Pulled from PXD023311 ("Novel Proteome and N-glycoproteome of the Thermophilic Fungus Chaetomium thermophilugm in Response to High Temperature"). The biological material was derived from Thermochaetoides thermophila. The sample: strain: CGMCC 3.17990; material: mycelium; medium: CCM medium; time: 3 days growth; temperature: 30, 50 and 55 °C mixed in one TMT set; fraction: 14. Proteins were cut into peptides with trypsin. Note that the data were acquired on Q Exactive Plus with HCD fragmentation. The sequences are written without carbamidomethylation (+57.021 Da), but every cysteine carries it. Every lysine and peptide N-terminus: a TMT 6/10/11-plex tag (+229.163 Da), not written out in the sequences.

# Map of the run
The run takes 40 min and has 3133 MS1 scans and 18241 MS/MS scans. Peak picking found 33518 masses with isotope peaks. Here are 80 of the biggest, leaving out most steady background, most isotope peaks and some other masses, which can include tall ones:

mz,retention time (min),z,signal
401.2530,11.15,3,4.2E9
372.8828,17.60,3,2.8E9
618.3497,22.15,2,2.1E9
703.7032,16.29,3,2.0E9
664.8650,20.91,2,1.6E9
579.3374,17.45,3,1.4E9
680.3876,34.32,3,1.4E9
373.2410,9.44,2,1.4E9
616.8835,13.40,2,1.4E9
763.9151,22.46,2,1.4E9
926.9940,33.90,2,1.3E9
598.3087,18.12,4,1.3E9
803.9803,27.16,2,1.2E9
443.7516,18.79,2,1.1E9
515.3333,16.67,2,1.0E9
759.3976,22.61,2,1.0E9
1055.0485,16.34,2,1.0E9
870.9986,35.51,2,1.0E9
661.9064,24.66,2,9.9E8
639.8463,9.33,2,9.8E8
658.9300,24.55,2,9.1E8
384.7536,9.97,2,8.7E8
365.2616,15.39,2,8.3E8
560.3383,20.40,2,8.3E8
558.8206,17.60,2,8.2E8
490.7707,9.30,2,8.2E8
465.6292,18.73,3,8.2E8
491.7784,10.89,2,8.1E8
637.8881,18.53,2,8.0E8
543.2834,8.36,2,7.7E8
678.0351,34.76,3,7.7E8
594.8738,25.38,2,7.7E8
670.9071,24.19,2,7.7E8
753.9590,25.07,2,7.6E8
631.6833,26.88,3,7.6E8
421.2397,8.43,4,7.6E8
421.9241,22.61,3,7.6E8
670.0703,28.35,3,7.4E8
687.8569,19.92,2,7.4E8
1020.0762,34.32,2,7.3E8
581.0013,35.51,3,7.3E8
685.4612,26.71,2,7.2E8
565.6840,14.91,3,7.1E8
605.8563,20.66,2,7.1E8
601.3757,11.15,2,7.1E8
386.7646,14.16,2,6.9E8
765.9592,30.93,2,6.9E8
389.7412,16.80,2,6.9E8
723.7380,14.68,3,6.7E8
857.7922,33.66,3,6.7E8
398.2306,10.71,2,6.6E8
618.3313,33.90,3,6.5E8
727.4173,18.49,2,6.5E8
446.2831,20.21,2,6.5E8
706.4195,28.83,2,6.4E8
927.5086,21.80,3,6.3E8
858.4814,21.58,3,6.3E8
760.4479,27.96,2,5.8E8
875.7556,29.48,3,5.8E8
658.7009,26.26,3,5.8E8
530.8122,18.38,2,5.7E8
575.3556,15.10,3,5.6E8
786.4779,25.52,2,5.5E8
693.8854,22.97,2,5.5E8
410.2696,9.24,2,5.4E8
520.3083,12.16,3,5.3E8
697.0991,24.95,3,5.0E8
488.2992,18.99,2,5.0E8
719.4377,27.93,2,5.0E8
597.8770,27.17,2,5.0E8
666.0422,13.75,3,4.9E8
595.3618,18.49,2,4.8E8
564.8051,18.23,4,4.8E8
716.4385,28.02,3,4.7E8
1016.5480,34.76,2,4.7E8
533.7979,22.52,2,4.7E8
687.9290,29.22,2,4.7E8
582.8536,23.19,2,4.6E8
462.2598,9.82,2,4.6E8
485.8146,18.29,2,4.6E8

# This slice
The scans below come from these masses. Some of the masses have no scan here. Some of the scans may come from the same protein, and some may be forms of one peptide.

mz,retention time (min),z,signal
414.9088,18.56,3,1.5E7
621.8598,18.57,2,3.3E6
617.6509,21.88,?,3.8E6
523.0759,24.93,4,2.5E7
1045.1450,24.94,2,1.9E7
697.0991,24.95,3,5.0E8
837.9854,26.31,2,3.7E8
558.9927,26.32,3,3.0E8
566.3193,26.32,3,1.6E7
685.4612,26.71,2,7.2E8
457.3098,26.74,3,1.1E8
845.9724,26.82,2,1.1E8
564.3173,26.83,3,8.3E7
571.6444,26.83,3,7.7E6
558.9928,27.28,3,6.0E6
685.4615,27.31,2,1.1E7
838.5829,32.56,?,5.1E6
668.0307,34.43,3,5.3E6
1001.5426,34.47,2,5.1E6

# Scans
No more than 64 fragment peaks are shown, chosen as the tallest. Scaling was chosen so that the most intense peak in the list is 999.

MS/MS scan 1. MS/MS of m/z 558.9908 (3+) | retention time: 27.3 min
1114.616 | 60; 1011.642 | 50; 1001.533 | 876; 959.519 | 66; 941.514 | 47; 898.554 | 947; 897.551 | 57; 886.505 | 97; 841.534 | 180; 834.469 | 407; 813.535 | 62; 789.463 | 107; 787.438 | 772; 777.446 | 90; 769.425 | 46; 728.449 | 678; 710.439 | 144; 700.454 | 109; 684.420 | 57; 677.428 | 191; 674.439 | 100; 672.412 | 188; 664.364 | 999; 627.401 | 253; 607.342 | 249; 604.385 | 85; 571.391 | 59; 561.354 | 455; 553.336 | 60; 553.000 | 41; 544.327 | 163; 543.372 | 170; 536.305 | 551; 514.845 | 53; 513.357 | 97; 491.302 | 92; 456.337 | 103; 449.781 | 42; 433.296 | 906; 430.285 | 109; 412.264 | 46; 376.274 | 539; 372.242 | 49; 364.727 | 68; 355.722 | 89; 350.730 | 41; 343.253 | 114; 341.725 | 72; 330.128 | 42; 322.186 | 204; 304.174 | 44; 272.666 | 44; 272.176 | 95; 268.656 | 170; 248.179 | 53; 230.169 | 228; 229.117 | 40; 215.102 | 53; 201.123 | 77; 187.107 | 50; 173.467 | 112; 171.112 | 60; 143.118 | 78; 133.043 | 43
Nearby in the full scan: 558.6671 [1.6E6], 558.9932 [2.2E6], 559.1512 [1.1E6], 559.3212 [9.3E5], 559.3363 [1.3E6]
Sequence: LSIEDVDLQGK (confidence 99%)
Source protein: Phosphoglycerate kinase (CTHT_0037370, G0S7X8, Chaetomium thermophilum)
Peak labels: 376.274 is y1, 433.296 is y2, 561.354 is y3, 674.439 is y4, 789.463 is y5, 343.253 is b1, 430.285 is b2, 543.372 is b3, 672.412 is b4, 787.438 is b5, 886.505 is b6, 1001.533 is b7, 1114.616 is b8, 544.327 is y3-NH3, 272.666 is y3-NH3^2, 769.425 is b5-H2O, 330.128 is DVD internal, 230.169 is whole tag

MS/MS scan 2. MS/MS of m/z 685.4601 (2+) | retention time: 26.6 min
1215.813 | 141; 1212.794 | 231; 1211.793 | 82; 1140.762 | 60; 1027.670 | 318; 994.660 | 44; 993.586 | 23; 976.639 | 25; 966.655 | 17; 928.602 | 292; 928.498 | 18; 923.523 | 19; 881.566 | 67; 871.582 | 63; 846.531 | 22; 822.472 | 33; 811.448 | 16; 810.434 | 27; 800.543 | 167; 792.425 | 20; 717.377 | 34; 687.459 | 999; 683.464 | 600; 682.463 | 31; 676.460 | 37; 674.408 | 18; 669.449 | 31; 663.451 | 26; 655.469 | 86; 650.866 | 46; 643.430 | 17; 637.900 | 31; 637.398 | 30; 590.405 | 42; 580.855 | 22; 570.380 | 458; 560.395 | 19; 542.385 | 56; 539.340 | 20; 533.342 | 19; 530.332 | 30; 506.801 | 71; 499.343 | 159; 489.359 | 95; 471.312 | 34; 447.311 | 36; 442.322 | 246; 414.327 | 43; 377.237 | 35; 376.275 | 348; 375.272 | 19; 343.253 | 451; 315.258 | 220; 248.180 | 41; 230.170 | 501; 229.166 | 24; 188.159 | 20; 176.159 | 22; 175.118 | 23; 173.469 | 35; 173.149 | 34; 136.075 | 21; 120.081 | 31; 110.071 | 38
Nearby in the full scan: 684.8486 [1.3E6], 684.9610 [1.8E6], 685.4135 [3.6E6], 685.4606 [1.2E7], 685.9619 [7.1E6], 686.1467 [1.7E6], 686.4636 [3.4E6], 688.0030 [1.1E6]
Sequence: IVGALPTIK (confidence 99%)
Source protein: Phosphoglycerate kinase (CTHT_0037370, G0S7X8, Chaetomium thermophilum)
Peak labels: 376.275 is y1, 489.359 is y2, 590.405 is y3, 687.459 is y4, 800.543 is y5, 871.582 is y6, 928.602 is y7, 1027.670 is y8, 343.253 is b1, 442.322 is b2, 499.343 is b3, 570.380 is b4, 683.464 is b5, 881.566 is b7, 669.449 is y4-H2O, 976.639 is b8-H2O, 315.258 is a1, 414.327 is a2, 542.385 is a4, 655.469 is a5, 676.460 is prec-H2O^2, 230.170 is whole tag

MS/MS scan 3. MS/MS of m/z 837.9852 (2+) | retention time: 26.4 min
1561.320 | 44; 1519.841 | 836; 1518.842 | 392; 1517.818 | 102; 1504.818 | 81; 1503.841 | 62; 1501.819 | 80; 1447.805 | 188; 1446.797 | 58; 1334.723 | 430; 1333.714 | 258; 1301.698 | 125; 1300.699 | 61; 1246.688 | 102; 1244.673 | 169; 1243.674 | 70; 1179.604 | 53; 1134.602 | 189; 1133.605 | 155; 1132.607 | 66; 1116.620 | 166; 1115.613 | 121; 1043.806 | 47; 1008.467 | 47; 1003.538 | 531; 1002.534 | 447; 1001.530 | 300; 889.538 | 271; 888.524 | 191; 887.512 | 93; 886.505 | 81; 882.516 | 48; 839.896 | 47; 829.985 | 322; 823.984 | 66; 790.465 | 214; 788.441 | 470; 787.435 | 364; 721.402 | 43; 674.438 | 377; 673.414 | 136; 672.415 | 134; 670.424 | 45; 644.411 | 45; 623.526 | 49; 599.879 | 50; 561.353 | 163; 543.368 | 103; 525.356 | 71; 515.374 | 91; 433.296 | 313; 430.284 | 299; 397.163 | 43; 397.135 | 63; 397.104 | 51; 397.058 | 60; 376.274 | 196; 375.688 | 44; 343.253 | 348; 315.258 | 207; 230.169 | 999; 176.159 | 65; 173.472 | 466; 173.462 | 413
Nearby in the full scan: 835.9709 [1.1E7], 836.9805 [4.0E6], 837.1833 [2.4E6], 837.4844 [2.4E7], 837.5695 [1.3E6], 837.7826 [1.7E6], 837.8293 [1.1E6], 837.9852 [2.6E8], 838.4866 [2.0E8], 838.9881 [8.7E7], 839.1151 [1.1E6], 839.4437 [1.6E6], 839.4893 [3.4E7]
The same neutral mass as scan 1, at another charge. The peaks in common include scan 1's b4, b5, b6, b7, y1, y2, y3 and y4.
Sequence: LSIEDVDLQGK (confidence 99%)
Source protein: Phosphoglycerate kinase (CTHT_0037370, G0S7X8, Chaetomium thermophilum)
Peak labels: 376.274 is y1, 433.296 is y2, 561.353 is y3, 674.438 is y4, 888.524 is y6, 1132.607 is y8, 343.253 is b1, 430.284 is b2, 543.368 is b3, 672.415 is b4, 787.435 is b5, 886.505 is b6, 1001.530 is b7, 525.356 is b3-H2O, 315.258 is a1, 515.374 is a3, 644.411 is a4, 230.169 is whole tag

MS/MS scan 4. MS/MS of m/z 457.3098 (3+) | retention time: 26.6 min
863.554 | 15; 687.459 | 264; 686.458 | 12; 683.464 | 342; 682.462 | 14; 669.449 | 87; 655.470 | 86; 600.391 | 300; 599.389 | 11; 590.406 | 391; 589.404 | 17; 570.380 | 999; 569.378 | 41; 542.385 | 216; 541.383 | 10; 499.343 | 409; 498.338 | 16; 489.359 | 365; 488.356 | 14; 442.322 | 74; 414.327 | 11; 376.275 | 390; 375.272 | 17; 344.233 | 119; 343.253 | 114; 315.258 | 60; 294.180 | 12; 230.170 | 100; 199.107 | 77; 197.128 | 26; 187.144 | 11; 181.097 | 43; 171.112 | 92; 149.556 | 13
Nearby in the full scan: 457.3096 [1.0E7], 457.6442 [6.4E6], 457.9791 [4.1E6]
The same neutral mass as scan 2, in a different charge state and at about the same time. Recurring here: scan 2's b2, b3, b4, b5, y1, y2, y3 and y4.
Sequence: IVGALPTIK (confidence 99%)
Source protein: Phosphoglycerate kinase (CTHT_0037370, G0S7X8, Chaetomium thermophilum)
Peak labels: 376.275 is y1, 489.359 is y2, 590.406 is y3, 687.459 is y4, 344.233 is y4^2, 343.253 is b1, 442.322 is b2, 499.343 is b3, 570.380 is b4, 683.464 is b5, 669.449 is y4-H2O, 863.554 is b7-H2O, 315.258 is a1, 414.327 is a2, 542.385 is a4, 655.470 is a5, 171.112 is PT-CO internal, 181.097 is PT-H2O internal, 199.107 is PT internal, 230.170 is whole tag

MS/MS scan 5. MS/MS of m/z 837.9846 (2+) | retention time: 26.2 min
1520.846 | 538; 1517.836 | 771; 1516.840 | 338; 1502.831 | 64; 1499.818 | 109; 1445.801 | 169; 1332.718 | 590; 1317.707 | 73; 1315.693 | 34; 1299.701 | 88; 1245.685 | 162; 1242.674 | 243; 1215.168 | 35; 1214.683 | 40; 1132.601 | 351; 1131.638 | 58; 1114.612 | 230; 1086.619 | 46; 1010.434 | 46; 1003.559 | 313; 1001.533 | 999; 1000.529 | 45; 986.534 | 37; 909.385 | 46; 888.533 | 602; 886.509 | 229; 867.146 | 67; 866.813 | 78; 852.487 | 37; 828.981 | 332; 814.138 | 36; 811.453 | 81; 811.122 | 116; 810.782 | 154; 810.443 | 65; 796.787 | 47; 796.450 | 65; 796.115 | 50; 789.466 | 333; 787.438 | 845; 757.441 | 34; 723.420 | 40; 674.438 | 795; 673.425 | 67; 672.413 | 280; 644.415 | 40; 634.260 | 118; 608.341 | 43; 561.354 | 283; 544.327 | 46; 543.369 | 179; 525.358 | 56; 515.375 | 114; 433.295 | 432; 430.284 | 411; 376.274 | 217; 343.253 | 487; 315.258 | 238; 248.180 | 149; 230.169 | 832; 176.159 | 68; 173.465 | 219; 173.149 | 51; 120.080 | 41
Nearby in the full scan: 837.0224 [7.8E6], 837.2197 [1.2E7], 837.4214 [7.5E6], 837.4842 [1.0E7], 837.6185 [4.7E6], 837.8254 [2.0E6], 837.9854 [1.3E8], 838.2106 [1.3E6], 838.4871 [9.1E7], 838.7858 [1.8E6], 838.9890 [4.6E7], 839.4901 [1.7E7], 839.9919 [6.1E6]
The same precursor as scan 3 and at about the same time. The peaks in common include that scan's b6, b7, y1, y2, y3, y4, y6 and y8.
Sequence: LSIEDVDLQGK (confidence 99%)
Source protein: Phosphoglycerate kinase (CTHT_0037370, G0S7X8, Chaetomium thermophilum)
Peak labels: 376.274 is y1, 433.295 is y2, 561.354 is y3, 674.438 is y4, 789.466 is y5, 888.533 is y6, 1003.559 is y7, 1132.601 is y8, 1245.685 is y9, 1332.718 is y10, 343.253 is b1, 430.284 is b2, 543.369 is b3, 672.413 is b4, 787.438 is b5, 886.509 is b6, 1001.533 is b7, 1114.612 is b8, 1242.674 is b9, 1299.701 is b10, 544.327 is y3-NH3, 986.534 is y7-NH3, 1315.693 is y10-NH3, 525.358 is b3-H2O, 315.258 is a1, 515.375 is a3, 644.415 is a4, 1086.619 is a8, 1214.683 is a9, 828.981 is prec-H2O^2, 230.169 is whole tag

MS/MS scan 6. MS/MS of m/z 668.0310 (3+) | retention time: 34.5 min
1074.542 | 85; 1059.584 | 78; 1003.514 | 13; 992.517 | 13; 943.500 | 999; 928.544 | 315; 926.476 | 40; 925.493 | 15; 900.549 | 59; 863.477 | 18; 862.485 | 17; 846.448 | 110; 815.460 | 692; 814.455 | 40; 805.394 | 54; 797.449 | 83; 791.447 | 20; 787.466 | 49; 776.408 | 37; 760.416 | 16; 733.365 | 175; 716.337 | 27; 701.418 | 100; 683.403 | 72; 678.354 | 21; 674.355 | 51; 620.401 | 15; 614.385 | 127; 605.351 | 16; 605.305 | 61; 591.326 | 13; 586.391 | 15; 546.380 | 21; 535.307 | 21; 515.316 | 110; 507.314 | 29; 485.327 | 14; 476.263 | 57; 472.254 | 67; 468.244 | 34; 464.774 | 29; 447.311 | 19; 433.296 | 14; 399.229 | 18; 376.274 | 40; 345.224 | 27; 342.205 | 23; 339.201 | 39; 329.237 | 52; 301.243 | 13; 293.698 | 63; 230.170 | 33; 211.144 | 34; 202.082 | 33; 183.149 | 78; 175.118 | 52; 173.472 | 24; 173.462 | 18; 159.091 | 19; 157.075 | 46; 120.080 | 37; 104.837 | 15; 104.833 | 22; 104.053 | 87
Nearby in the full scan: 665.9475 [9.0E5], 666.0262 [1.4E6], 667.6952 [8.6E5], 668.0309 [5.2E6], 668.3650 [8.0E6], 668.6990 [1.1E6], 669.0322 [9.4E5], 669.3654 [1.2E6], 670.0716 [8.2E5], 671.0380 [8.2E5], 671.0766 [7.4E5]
Sequence: VWVSNLMPLQEMGIR (confidence 99%)
Source protein: Asl1-like glycosyl hydrolase catalytic domain-containing protein (CTHT_0064700, G0SG17, Chaetomium thermophilum)
Peak labels: 175.118 is y1, 345.224 is y3, 476.263 is y4, 605.305 is y5, 733.365 is y6, 846.448 is y7, 943.500 is y8, 472.254 is y8^2, 1074.542 is y9, 329.237 is b1, 515.316 is b2, 614.385 is b3, 701.418 is b4, 815.460 is b5, 928.544 is b6, 1059.584 is b7, 716.337 is y6-NH3, 925.493 is y8-H2O, 926.476 is y8-NH3, 683.403 is b4-H2O, 797.449 is b5-H2O, 301.243 is a1, 586.391 is a3, 787.466 is a5, 900.549 is a6, 183.149 is PL-CO internal, 202.082 is SN internal, 211.144 is PL internal, 339.201 is PLQ internal, 468.244 is PLQE internal, 104.053 is imm M, 159.091 is imm W, 230.170 is whole tag

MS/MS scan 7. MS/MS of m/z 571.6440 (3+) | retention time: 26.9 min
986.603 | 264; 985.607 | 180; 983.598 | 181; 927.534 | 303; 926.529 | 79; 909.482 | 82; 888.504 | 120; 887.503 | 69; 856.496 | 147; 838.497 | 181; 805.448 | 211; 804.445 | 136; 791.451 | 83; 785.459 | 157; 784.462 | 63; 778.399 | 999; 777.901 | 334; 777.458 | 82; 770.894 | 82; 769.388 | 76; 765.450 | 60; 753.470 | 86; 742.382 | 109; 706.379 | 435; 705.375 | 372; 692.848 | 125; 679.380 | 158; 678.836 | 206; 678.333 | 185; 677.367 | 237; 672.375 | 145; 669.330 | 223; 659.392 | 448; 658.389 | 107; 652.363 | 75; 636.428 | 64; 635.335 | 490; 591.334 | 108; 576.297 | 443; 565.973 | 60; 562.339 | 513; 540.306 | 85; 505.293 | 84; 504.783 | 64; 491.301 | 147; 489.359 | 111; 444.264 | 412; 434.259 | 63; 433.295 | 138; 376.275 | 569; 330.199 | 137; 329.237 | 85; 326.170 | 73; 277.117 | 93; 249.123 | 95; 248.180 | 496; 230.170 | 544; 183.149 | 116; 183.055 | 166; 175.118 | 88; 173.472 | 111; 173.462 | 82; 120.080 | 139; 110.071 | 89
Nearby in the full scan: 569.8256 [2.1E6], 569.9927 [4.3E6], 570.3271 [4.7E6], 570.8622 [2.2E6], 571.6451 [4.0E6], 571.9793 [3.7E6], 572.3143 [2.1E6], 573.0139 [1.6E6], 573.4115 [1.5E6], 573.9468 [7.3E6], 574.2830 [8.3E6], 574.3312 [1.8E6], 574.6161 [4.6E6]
Sequence: VDFNVPLDADK and a sodium ion in place of a proton (+21.982 Da), position not fixed by the fragments (confidence 90%)
Source protein: Phosphoglycerate kinase (CTHT_0037370, G0S7X8, Chaetomium thermophilum)
Peak labels: 376.275 is y1, 491.301 is y2, 562.339 is y3, 909.482 is y6, 504.783 is y7^2, 635.335 is y9^2, 692.848 is y10^2, 329.237 is b1, 444.264 is b2, 591.334 is b3, 705.375 is b4, 804.445 is b5, 565.973 is prec-NH3^3, 120.080 is imm F, 230.170 is whole tag

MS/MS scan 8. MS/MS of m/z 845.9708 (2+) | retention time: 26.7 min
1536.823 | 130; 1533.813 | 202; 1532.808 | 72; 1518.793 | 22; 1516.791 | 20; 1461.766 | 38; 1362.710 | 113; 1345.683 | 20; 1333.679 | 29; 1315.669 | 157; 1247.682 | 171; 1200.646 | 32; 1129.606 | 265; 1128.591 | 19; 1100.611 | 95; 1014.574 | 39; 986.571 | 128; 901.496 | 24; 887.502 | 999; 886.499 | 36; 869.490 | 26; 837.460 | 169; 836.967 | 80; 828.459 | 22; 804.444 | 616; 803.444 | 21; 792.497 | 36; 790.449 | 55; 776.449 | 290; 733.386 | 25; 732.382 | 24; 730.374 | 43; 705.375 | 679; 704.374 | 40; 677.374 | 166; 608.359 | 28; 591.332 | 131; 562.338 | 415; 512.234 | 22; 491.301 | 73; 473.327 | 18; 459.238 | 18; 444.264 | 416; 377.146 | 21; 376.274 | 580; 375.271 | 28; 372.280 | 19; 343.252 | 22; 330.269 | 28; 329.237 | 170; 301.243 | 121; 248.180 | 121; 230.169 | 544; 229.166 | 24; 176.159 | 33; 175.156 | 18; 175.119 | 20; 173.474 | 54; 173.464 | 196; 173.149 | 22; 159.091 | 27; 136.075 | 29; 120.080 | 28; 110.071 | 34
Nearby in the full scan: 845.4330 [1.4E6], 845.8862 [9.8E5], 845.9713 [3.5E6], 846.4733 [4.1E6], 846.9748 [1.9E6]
Relative to scan 7, this peptide measures about 21.98 Da lighter. The peaks in common include scan 7's b1, b2, b3, b4, b5, y1, y2 and y3. Shifted by that mass: scan 7's y6 to 887.502.
Sequence: VDFNVPLDADK (confidence 99%)
Source protein: Phosphoglycerate kinase (CTHT_0037370, G0S7X8, Chaetomium thermophilum)
Peak labels: 376.274 is y1, 491.301 is y2, 562.338 is y3, 790.449 is y5, 887.502 is y6, 986.571 is y7, 1100.611 is y8, 1247.682 is y9, 1362.710 is y10, 329.237 is b1, 444.264 is b2, 591.332 is b3, 705.375 is b4, 804.444 is b5, 901.496 is b6, 1014.574 is b7, 1129.606 is b8, 1200.646 is b9, 1315.669 is b10, 869.490 is y6-H2O, 1345.683 is y10-NH3, 301.243 is a1, 776.449 is a5, 836.967 is prec-H2O^2, 837.460 is prec-NH3^2, 377.146 is DFN internal, 512.234 is PLDAD internal, 120.080 is imm F, 230.169 is whole tag

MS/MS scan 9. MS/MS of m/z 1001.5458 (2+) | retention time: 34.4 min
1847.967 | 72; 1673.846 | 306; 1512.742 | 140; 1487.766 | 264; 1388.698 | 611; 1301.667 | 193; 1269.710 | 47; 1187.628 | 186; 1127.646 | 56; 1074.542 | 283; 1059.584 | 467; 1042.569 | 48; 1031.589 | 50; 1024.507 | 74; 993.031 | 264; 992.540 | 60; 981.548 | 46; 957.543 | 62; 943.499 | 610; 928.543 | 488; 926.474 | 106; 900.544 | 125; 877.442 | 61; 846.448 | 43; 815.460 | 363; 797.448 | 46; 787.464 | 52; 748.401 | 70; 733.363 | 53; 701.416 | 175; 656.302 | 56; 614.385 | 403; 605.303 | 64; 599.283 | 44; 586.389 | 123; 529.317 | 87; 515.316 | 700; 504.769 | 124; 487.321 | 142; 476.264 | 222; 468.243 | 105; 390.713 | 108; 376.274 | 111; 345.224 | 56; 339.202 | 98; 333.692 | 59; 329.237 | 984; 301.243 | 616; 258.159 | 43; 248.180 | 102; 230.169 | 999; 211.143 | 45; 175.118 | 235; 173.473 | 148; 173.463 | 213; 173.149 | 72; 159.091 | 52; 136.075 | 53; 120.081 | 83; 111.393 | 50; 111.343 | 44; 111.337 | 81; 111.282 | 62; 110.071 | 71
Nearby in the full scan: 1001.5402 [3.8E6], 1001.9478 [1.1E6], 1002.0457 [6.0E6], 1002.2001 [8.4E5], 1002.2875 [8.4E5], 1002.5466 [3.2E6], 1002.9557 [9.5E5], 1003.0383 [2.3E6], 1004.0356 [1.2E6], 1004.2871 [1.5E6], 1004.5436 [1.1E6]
Same neutral mass as scan 6, in a different charge state and at about the same time. Recurring here: scan 6's y1, y3, y4, y5, y6, y7, y8 and y9.
Sequence: VWVSNLMPLQEMGIR (confidence 99%)
Source protein: Asl1-like glycosyl hydrolase catalytic domain-containing protein (CTHT_0064700, G0SG17, Chaetomium thermophilum)
Peak labels: 175.118 is y1, 345.224 is y3, 476.264 is y4, 605.303 is y5, 733.363 is y6, 846.448 is y7, 943.499 is y8, 1074.542 is y9, 1187.628 is y10, 1301.667 is y11, 1388.698 is y12, 1487.766 is y13, 1673.846 is y14, 329.237 is b1, 515.316 is b2, 614.385 is b3, 701.416 is b4, 815.460 is b5, 928.543 is b6, 1059.584 is b7, 1269.710 is b9, 926.474 is y8-NH3, 797.448 is b5-H2O, 301.243 is a1, 487.321 is a2, 586.389 is a3, 787.464 is a5, 900.544 is a6, 1031.589 is a7, 992.540 is prec-H2O^2, 993.031 is prec-NH3^2, 211.143 is PL internal, 339.202 is PLQ internal, 468.243 is PLQE internal, 599.283 is PLQEM internal, 656.302 is PLQEMG internal, 159.091 is imm W, 230.169 is whole tag

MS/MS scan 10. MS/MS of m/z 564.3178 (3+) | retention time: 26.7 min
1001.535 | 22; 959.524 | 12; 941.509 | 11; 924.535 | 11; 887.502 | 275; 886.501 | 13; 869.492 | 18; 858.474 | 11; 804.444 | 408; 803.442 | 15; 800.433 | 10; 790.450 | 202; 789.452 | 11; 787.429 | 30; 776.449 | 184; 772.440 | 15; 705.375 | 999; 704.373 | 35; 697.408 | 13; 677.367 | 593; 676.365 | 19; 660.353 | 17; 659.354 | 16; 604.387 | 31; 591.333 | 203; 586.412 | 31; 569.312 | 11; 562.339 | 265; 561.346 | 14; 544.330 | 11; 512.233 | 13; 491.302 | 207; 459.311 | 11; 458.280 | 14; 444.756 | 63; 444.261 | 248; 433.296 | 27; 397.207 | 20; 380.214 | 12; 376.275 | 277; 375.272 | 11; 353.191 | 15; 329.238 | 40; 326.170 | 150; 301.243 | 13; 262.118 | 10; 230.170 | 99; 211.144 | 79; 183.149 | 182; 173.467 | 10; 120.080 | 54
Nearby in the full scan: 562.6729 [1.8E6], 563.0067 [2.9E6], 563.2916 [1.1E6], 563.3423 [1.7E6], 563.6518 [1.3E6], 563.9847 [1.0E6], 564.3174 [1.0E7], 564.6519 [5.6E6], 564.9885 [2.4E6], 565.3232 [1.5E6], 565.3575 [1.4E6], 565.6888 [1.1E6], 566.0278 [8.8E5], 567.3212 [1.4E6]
Same neutral mass as scan 8, in a different charge state and at about the same time. Shared peaks include scan 8's b3, b4, b5, y1, y2, y3, y5 and y6.
Sequence: VDFNVPLDADK (confidence 99%)
Source protein: Phosphoglycerate kinase (CTHT_0037370, G0S7X8, Chaetomium thermophilum)
Peak labels: 376.275 is y1, 491.302 is y2, 562.339 is y3, 677.367 is y4, 790.450 is y5, 887.502 is y6, 329.238 is b1, 444.261 is b2, 591.333 is b3, 705.375 is b4, 804.444 is b5, 544.330 is y3-H2O, 659.354 is y4-H2O, 772.440 is y5-H2O, 869.492 is y6-H2O, 301.243 is a1, 776.449 is a5, 183.149 is PL-CO internal, 211.144 is PL internal, 262.118 is FN internal, 326.170 is PLD internal, 397.207 is PLDA internal, 512.233 is PLDAD internal, 120.080 is imm F, 230.170 is whole tag

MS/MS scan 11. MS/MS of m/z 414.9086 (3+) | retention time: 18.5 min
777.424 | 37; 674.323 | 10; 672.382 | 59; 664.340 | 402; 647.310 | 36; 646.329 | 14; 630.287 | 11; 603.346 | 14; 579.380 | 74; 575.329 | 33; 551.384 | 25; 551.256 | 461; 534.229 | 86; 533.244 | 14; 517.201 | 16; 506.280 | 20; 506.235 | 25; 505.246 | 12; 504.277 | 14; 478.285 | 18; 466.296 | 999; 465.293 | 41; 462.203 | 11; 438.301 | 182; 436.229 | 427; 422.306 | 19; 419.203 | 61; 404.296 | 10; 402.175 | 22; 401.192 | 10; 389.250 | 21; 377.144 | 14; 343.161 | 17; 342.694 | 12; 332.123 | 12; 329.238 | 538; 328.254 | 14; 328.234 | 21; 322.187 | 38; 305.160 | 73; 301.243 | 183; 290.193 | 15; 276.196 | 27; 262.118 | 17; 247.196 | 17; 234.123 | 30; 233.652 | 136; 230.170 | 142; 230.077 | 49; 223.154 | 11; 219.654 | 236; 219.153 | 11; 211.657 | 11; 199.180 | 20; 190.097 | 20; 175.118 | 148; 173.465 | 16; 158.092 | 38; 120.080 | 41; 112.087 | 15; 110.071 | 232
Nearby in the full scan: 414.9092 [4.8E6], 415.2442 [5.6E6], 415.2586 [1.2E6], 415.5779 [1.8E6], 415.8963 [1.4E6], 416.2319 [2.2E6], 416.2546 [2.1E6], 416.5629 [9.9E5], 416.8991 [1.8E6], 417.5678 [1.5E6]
Sequence: VHILN[Deamidated]NFR (confidence 99%)
Source protein: Thiosulfate sulfurtransferase-like protein (CTHT_0048050, G0SAW7, Chaetomium thermophilum)
Peak labels: 175.118 is y1, 322.187 is y2, 436.229 is y3, 551.256 is y4, 664.340 is y5, 777.424 is y6, 329.238 is b1, 466.296 is b2, 233.652 is b2^2, 579.380 is b3, 290.193 is b3^2, 158.092 is y1-NH3, 305.160 is y2-NH3, 419.203 is y3-NH3, 533.244 is y4-H2O, 534.229 is y4-NH3, 647.310 is y5-NH3, 301.243 is a1, 438.301 is a2, 551.384 is a3, 230.077 is N[Deamidated]N internal, 234.123 is NF-CO internal, 262.118 is NF internal, 343.161 is LN[Deamidated]N internal, 377.144 is N[Deamidated]NF internal, 110.071 is imm H, 112.087 is imm R-NH3, 120.080 is imm F, 230.170 is whole tag

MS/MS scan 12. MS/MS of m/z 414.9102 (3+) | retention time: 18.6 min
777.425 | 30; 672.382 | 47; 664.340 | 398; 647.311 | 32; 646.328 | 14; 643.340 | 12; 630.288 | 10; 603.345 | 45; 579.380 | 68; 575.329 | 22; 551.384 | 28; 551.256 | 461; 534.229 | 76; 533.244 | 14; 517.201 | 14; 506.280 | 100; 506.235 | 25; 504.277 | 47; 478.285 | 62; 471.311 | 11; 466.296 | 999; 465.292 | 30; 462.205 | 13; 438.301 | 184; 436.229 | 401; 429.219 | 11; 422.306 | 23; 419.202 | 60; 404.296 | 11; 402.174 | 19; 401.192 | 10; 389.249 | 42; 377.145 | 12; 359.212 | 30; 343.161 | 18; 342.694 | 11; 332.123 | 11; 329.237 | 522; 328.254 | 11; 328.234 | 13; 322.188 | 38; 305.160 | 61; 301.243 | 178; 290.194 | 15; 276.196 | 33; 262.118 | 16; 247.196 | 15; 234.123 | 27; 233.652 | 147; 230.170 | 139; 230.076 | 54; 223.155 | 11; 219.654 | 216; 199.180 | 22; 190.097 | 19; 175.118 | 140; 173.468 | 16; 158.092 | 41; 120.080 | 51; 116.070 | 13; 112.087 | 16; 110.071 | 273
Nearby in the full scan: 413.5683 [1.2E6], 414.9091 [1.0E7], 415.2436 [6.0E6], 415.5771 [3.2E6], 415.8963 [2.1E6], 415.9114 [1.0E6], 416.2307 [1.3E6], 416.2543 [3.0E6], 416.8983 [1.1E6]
Same precursor as scan 11 and at about the same time. Recurring here: scan 11's b3, b3^2, y1, y2, y3, y4, y5 and y6.
Sequence: VHILN[Deamidated]NFR (confidence 99%)
Source protein: Thiosulfate sulfurtransferase-like protein (CTHT_0048050, G0SAW7, Chaetomium thermophilum)
Peak labels: 175.118 is y1, 322.188 is y2, 436.229 is y3, 551.256 is y4, 664.340 is y5, 777.425 is y6, 329.237 is b1, 466.296 is b2, 233.652 is b2^2, 579.380 is b3, 290.194 is b3^2, 158.092 is y1-NH3, 305.160 is y2-NH3, 419.202 is y3-NH3, 533.244 is y4-H2O, 534.229 is y4-NH3, 647.311 is y5-NH3, 301.243 is a1, 438.301 is a2, 551.384 is a3, 230.076 is N[Deamidated]N internal, 234.123 is NF-CO internal, 262.118 is NF internal, 343.161 is LN[Deamidated]N internal, 377.145 is N[Deamidated]NF internal, 110.071 is imm H, 112.087 is imm R-NH3, 120.080 is imm F, 230.170 is whole tag

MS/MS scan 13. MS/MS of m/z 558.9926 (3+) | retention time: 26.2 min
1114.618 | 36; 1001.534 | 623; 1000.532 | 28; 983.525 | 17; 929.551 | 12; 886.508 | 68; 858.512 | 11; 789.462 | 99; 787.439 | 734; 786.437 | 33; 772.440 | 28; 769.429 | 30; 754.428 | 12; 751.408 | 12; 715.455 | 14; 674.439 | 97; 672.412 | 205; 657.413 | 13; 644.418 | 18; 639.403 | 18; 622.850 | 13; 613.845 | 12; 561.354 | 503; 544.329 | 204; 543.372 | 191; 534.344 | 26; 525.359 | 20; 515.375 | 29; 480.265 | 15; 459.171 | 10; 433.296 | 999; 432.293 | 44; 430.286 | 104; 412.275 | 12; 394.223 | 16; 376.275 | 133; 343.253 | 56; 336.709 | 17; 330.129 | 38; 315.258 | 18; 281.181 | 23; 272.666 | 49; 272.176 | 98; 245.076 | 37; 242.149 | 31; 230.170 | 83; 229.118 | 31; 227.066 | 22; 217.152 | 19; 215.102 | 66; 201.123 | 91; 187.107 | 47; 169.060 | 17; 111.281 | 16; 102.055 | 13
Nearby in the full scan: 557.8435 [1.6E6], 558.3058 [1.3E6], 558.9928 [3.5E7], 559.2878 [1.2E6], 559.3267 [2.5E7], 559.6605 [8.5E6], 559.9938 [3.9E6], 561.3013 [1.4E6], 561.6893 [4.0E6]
Same neutral mass as scan 3, in a different charge state and at about the same time. Recurring here: that scan's b4, b5, b6, b7, y1, y2, y3 and y4.
Sequence: LSIEDVDLQGK (confidence 99%)
Source protein: Phosphoglycerate kinase (CTHT_0037370, G0S7X8, Chaetomium thermophilum)
Peak labels: 376.275 is y1, 433.296 is y2, 217.152 is y2^2, 561.354 is y3, 281.181 is y3^2, 674.439 is y4, 789.462 is y5, 343.253 is b1, 430.286 is b2, 543.372 is b3, 672.412 is b4, 787.439 is b5, 886.508 is b6, 1001.534 is b7, 1114.618 is b8, 544.329 is y3-NH3, 272.666 is y3-NH3^2, 657.413 is y4-NH3, 772.440 is y5-NH3, 412.275 is b2-H2O, 525.359 is b3-H2O, 769.429 is b5-H2O, 983.525 is b7-H2O, 315.258 is a1, 515.375 is a3, 644.418 is a4, 858.512 is a6, 187.107 is DV-CO internal, 201.123 is SI internal, 215.102 is DV internal, 227.066 is ED-H2O internal, 229.118 is DL internal, 242.149 is LQ internal, 245.076 is ED internal, 330.129 is DVD internal, 459.171 is EDVD internal, 102.055 is imm E, 230.170 is whole tag

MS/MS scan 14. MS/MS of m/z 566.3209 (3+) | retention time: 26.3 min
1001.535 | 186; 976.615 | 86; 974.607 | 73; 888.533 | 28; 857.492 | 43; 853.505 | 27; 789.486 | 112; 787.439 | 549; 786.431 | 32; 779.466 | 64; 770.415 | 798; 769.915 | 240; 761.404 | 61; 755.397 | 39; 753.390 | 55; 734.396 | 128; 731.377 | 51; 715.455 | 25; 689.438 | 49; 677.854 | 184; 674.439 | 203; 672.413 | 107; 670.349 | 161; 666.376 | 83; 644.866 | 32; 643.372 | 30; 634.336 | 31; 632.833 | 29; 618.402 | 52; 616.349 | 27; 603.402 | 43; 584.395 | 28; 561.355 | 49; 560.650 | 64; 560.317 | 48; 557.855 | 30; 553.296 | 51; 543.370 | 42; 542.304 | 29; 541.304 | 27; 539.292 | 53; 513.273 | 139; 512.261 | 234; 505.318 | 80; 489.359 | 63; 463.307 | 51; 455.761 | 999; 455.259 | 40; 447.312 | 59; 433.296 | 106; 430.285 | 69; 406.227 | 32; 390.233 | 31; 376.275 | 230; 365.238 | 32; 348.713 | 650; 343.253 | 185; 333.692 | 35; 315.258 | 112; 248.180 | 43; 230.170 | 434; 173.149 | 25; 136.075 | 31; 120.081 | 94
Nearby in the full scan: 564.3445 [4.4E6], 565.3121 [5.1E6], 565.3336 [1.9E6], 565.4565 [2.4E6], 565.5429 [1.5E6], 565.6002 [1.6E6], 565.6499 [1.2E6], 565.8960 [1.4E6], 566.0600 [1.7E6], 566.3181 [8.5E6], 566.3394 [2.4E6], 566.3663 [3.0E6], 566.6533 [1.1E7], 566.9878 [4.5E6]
Relative to scan 13, the neutral mass is about 21.98 Da heavier. Recurring here: scan 13's b2, b3, b4, b5, y1, y2, y3 and y4.
Sequence: LSIEDVDLQGK plus a sodium ion in place of a proton (+21.982 Da), site not determined (confidence 90%)
Source protein: Phosphoglycerate kinase (CTHT_0037370, G0S7X8, Chaetomium thermophilum)
Peak labels: 376.275 is y1, 433.296 is y2, 561.355 is y3, 674.439 is y4, 406.227 is y5^2, 455.761 is y6^2, 513.273 is y7^2, 634.336 is y9^2, 677.854 is y10^2, 343.253 is b1, 430.285 is b2, 543.370 is b3, 672.413 is b4, 787.439 is b5, 315.258 is a1, 560.317 is prec-H2O^3, 560.650 is prec-NH3^3, 230.170 is whole tag

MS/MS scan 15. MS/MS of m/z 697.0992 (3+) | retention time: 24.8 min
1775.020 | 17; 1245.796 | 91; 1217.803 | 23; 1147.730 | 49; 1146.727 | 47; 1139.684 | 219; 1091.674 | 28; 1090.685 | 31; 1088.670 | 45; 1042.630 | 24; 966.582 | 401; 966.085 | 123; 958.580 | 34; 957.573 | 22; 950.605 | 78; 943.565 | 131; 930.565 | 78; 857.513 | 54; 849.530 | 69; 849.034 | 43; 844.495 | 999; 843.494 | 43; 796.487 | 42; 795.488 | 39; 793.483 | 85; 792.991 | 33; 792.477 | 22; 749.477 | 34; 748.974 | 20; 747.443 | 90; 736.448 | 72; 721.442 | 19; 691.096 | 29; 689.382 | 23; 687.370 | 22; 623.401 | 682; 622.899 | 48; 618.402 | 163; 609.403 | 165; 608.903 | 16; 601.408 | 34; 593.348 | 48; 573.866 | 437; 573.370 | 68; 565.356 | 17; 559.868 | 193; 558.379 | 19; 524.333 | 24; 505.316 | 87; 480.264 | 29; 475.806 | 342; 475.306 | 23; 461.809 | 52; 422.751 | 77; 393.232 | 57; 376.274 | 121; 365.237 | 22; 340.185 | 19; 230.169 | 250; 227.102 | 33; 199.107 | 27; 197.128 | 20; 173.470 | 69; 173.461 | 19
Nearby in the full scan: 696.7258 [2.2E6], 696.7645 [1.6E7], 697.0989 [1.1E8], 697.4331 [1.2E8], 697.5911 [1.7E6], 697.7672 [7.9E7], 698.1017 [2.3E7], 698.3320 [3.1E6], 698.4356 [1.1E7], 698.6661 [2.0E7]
Sequence: YSLKPVVPELEK (confidence 99%)
Source protein: Phosphoglycerate kinase (CTHT_0037370, G0S7X8, Chaetomium thermophilum)
Peak labels: 376.274 is y1, 505.316 is y2, 618.402 is y3, 747.443 is y4, 844.495 is y5, 422.751 is y5^2, 943.565 is y6, 1042.630 is y7, 1139.684 is y8, 748.974 is y9^2, 849.034 is y11^2, 393.232 is b1, 480.264 is b2, 593.348 is b3, 950.605 is b4, 475.806 is b4^2, 524.333 is b5^2, 1146.727 is b6, 573.866 is b6^2, 1245.796 is b7, 623.401 is b7^2, 736.448 is b9^2, 792.991 is b10^2, 857.513 is b11^2, 365.237 is a1, 565.356 is a3, 1217.803 is a7, 691.096 is prec-H2O^3, 197.128 is PV internal, 199.107 is PE-CO internal, 227.102 is PE internal, 340.185 is PEL internal, 558.379 is SLK internal, 230.169 is whole tag, 749.477 is y9^2 isotope, 849.530 is y11^2 isotope, 1147.730 is b6 isotope

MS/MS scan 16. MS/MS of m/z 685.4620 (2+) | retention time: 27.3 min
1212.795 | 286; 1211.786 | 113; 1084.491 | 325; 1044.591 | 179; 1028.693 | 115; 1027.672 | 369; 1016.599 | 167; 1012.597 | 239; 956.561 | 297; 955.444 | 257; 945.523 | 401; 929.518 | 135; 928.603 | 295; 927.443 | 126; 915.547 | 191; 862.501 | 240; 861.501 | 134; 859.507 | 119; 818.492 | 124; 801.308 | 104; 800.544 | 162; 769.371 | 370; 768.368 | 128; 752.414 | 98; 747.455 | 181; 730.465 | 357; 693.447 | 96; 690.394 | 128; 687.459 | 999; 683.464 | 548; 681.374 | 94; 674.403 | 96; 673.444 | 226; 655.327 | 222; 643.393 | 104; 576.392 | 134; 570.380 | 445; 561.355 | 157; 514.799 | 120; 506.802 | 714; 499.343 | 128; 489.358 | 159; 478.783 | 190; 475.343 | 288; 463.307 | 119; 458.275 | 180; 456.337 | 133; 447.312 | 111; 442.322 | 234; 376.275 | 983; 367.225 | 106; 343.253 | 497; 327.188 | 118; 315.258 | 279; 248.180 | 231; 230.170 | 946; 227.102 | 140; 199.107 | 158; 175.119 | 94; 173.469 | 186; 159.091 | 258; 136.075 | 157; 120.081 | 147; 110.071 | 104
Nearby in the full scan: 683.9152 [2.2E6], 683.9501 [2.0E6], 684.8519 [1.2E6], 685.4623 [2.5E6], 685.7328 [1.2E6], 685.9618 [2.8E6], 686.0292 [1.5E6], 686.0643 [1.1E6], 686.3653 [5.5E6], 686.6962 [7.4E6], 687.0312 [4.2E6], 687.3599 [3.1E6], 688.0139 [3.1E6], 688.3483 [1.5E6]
Same neutral mass as scan 4, in a different charge state. Recurring here: that scan's b1, b2, b3, b4, b5, y1, y2 and y4.
Sequence: IVGALPTIK (confidence 99%)
Source protein: Phosphoglycerate kinase (CTHT_0037370, G0S7X8, Chaetomium thermophilum)
Peak labels: 376.275 is y1, 489.358 is y2, 687.459 is y4, 800.544 is y5, 928.603 is y7, 1027.672 is y8, 343.253 is b1, 442.322 is b2, 499.343 is b3, 570.380 is b4, 683.464 is b5, 315.258 is a1, 230.170 is whole tag

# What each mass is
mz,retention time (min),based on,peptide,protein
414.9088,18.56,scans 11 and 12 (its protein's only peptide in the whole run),VHILN[Deamidated]NFR,Thiosulfate sulfurtransferase-like protein (G0SAW7) (rests on one peptide)
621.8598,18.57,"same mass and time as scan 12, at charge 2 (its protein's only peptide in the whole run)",VHILN[Deamidated]NFR,Thiosulfate sulfurtransferase-like protein (G0SAW7) (rests on one peptide)
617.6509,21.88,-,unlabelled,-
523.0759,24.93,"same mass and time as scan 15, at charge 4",YSLKPVVPELEK,Phosphoglycerate kinase (G0S7X8)
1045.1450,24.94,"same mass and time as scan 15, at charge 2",YSLKPVVPELEK,Phosphoglycerate kinase (G0S7X8)
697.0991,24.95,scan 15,YSLKPVVPELEK,Phosphoglycerate kinase (G0S7X8)
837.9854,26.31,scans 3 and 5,LSIEDVDLQGK,Phosphoglycerate kinase (G0S7X8)
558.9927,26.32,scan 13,LSIEDVDLQGK,Phosphoglycerate kinase (G0S7X8)
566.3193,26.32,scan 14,"LSIEDVDLQGK plus a sodium ion in place of a proton (+21.982 Da), site not determined",Phosphoglycerate kinase (G0S7X8)
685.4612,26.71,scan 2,IVGALPTIK,Phosphoglycerate kinase (G0S7X8)
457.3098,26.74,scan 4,IVGALPTIK,Phosphoglycerate kinase (G0S7X8)
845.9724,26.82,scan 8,VDFNVPLDADK,Phosphoglycerate kinase (G0S7X8)
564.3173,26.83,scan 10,VDFNVPLDADK,Phosphoglycerate kinase (G0S7X8)
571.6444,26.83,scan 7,VDFNVPLDADK + a sodium ion in place of a proton (+21.982 Da) (site open),Phosphoglycerate kinase (G0S7X8)
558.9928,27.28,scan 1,LSIEDVDLQGK,Phosphoglycerate kinase (G0S7X8)
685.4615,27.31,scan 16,IVGALPTIK,Phosphoglycerate kinase (G0S7X8)
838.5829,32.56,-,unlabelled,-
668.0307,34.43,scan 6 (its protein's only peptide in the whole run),VWVSNLMPLQEMGIR,Asl1-like glycosyl hydrolase catalytic domain-containing protein (G0SG17) (rests on one peptide)
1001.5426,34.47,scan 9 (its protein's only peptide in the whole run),VWVSNLMPLQEMGIR,Asl1-like glycosyl hydrolase catalytic domain-containing protein (G0SG17) (rests on one peptide)

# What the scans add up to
- Scans 1, 2, 3, 4, 5, 7, 8, 10, 13, 14, 15 and 16: 4 peptides of Phosphoglycerate kinase (CTHT_0037370, G0S7X8, Chaetomium thermophilum). These scans cover residues 7-17, 23-33, 41-49 and 76-87 of its 418 residues.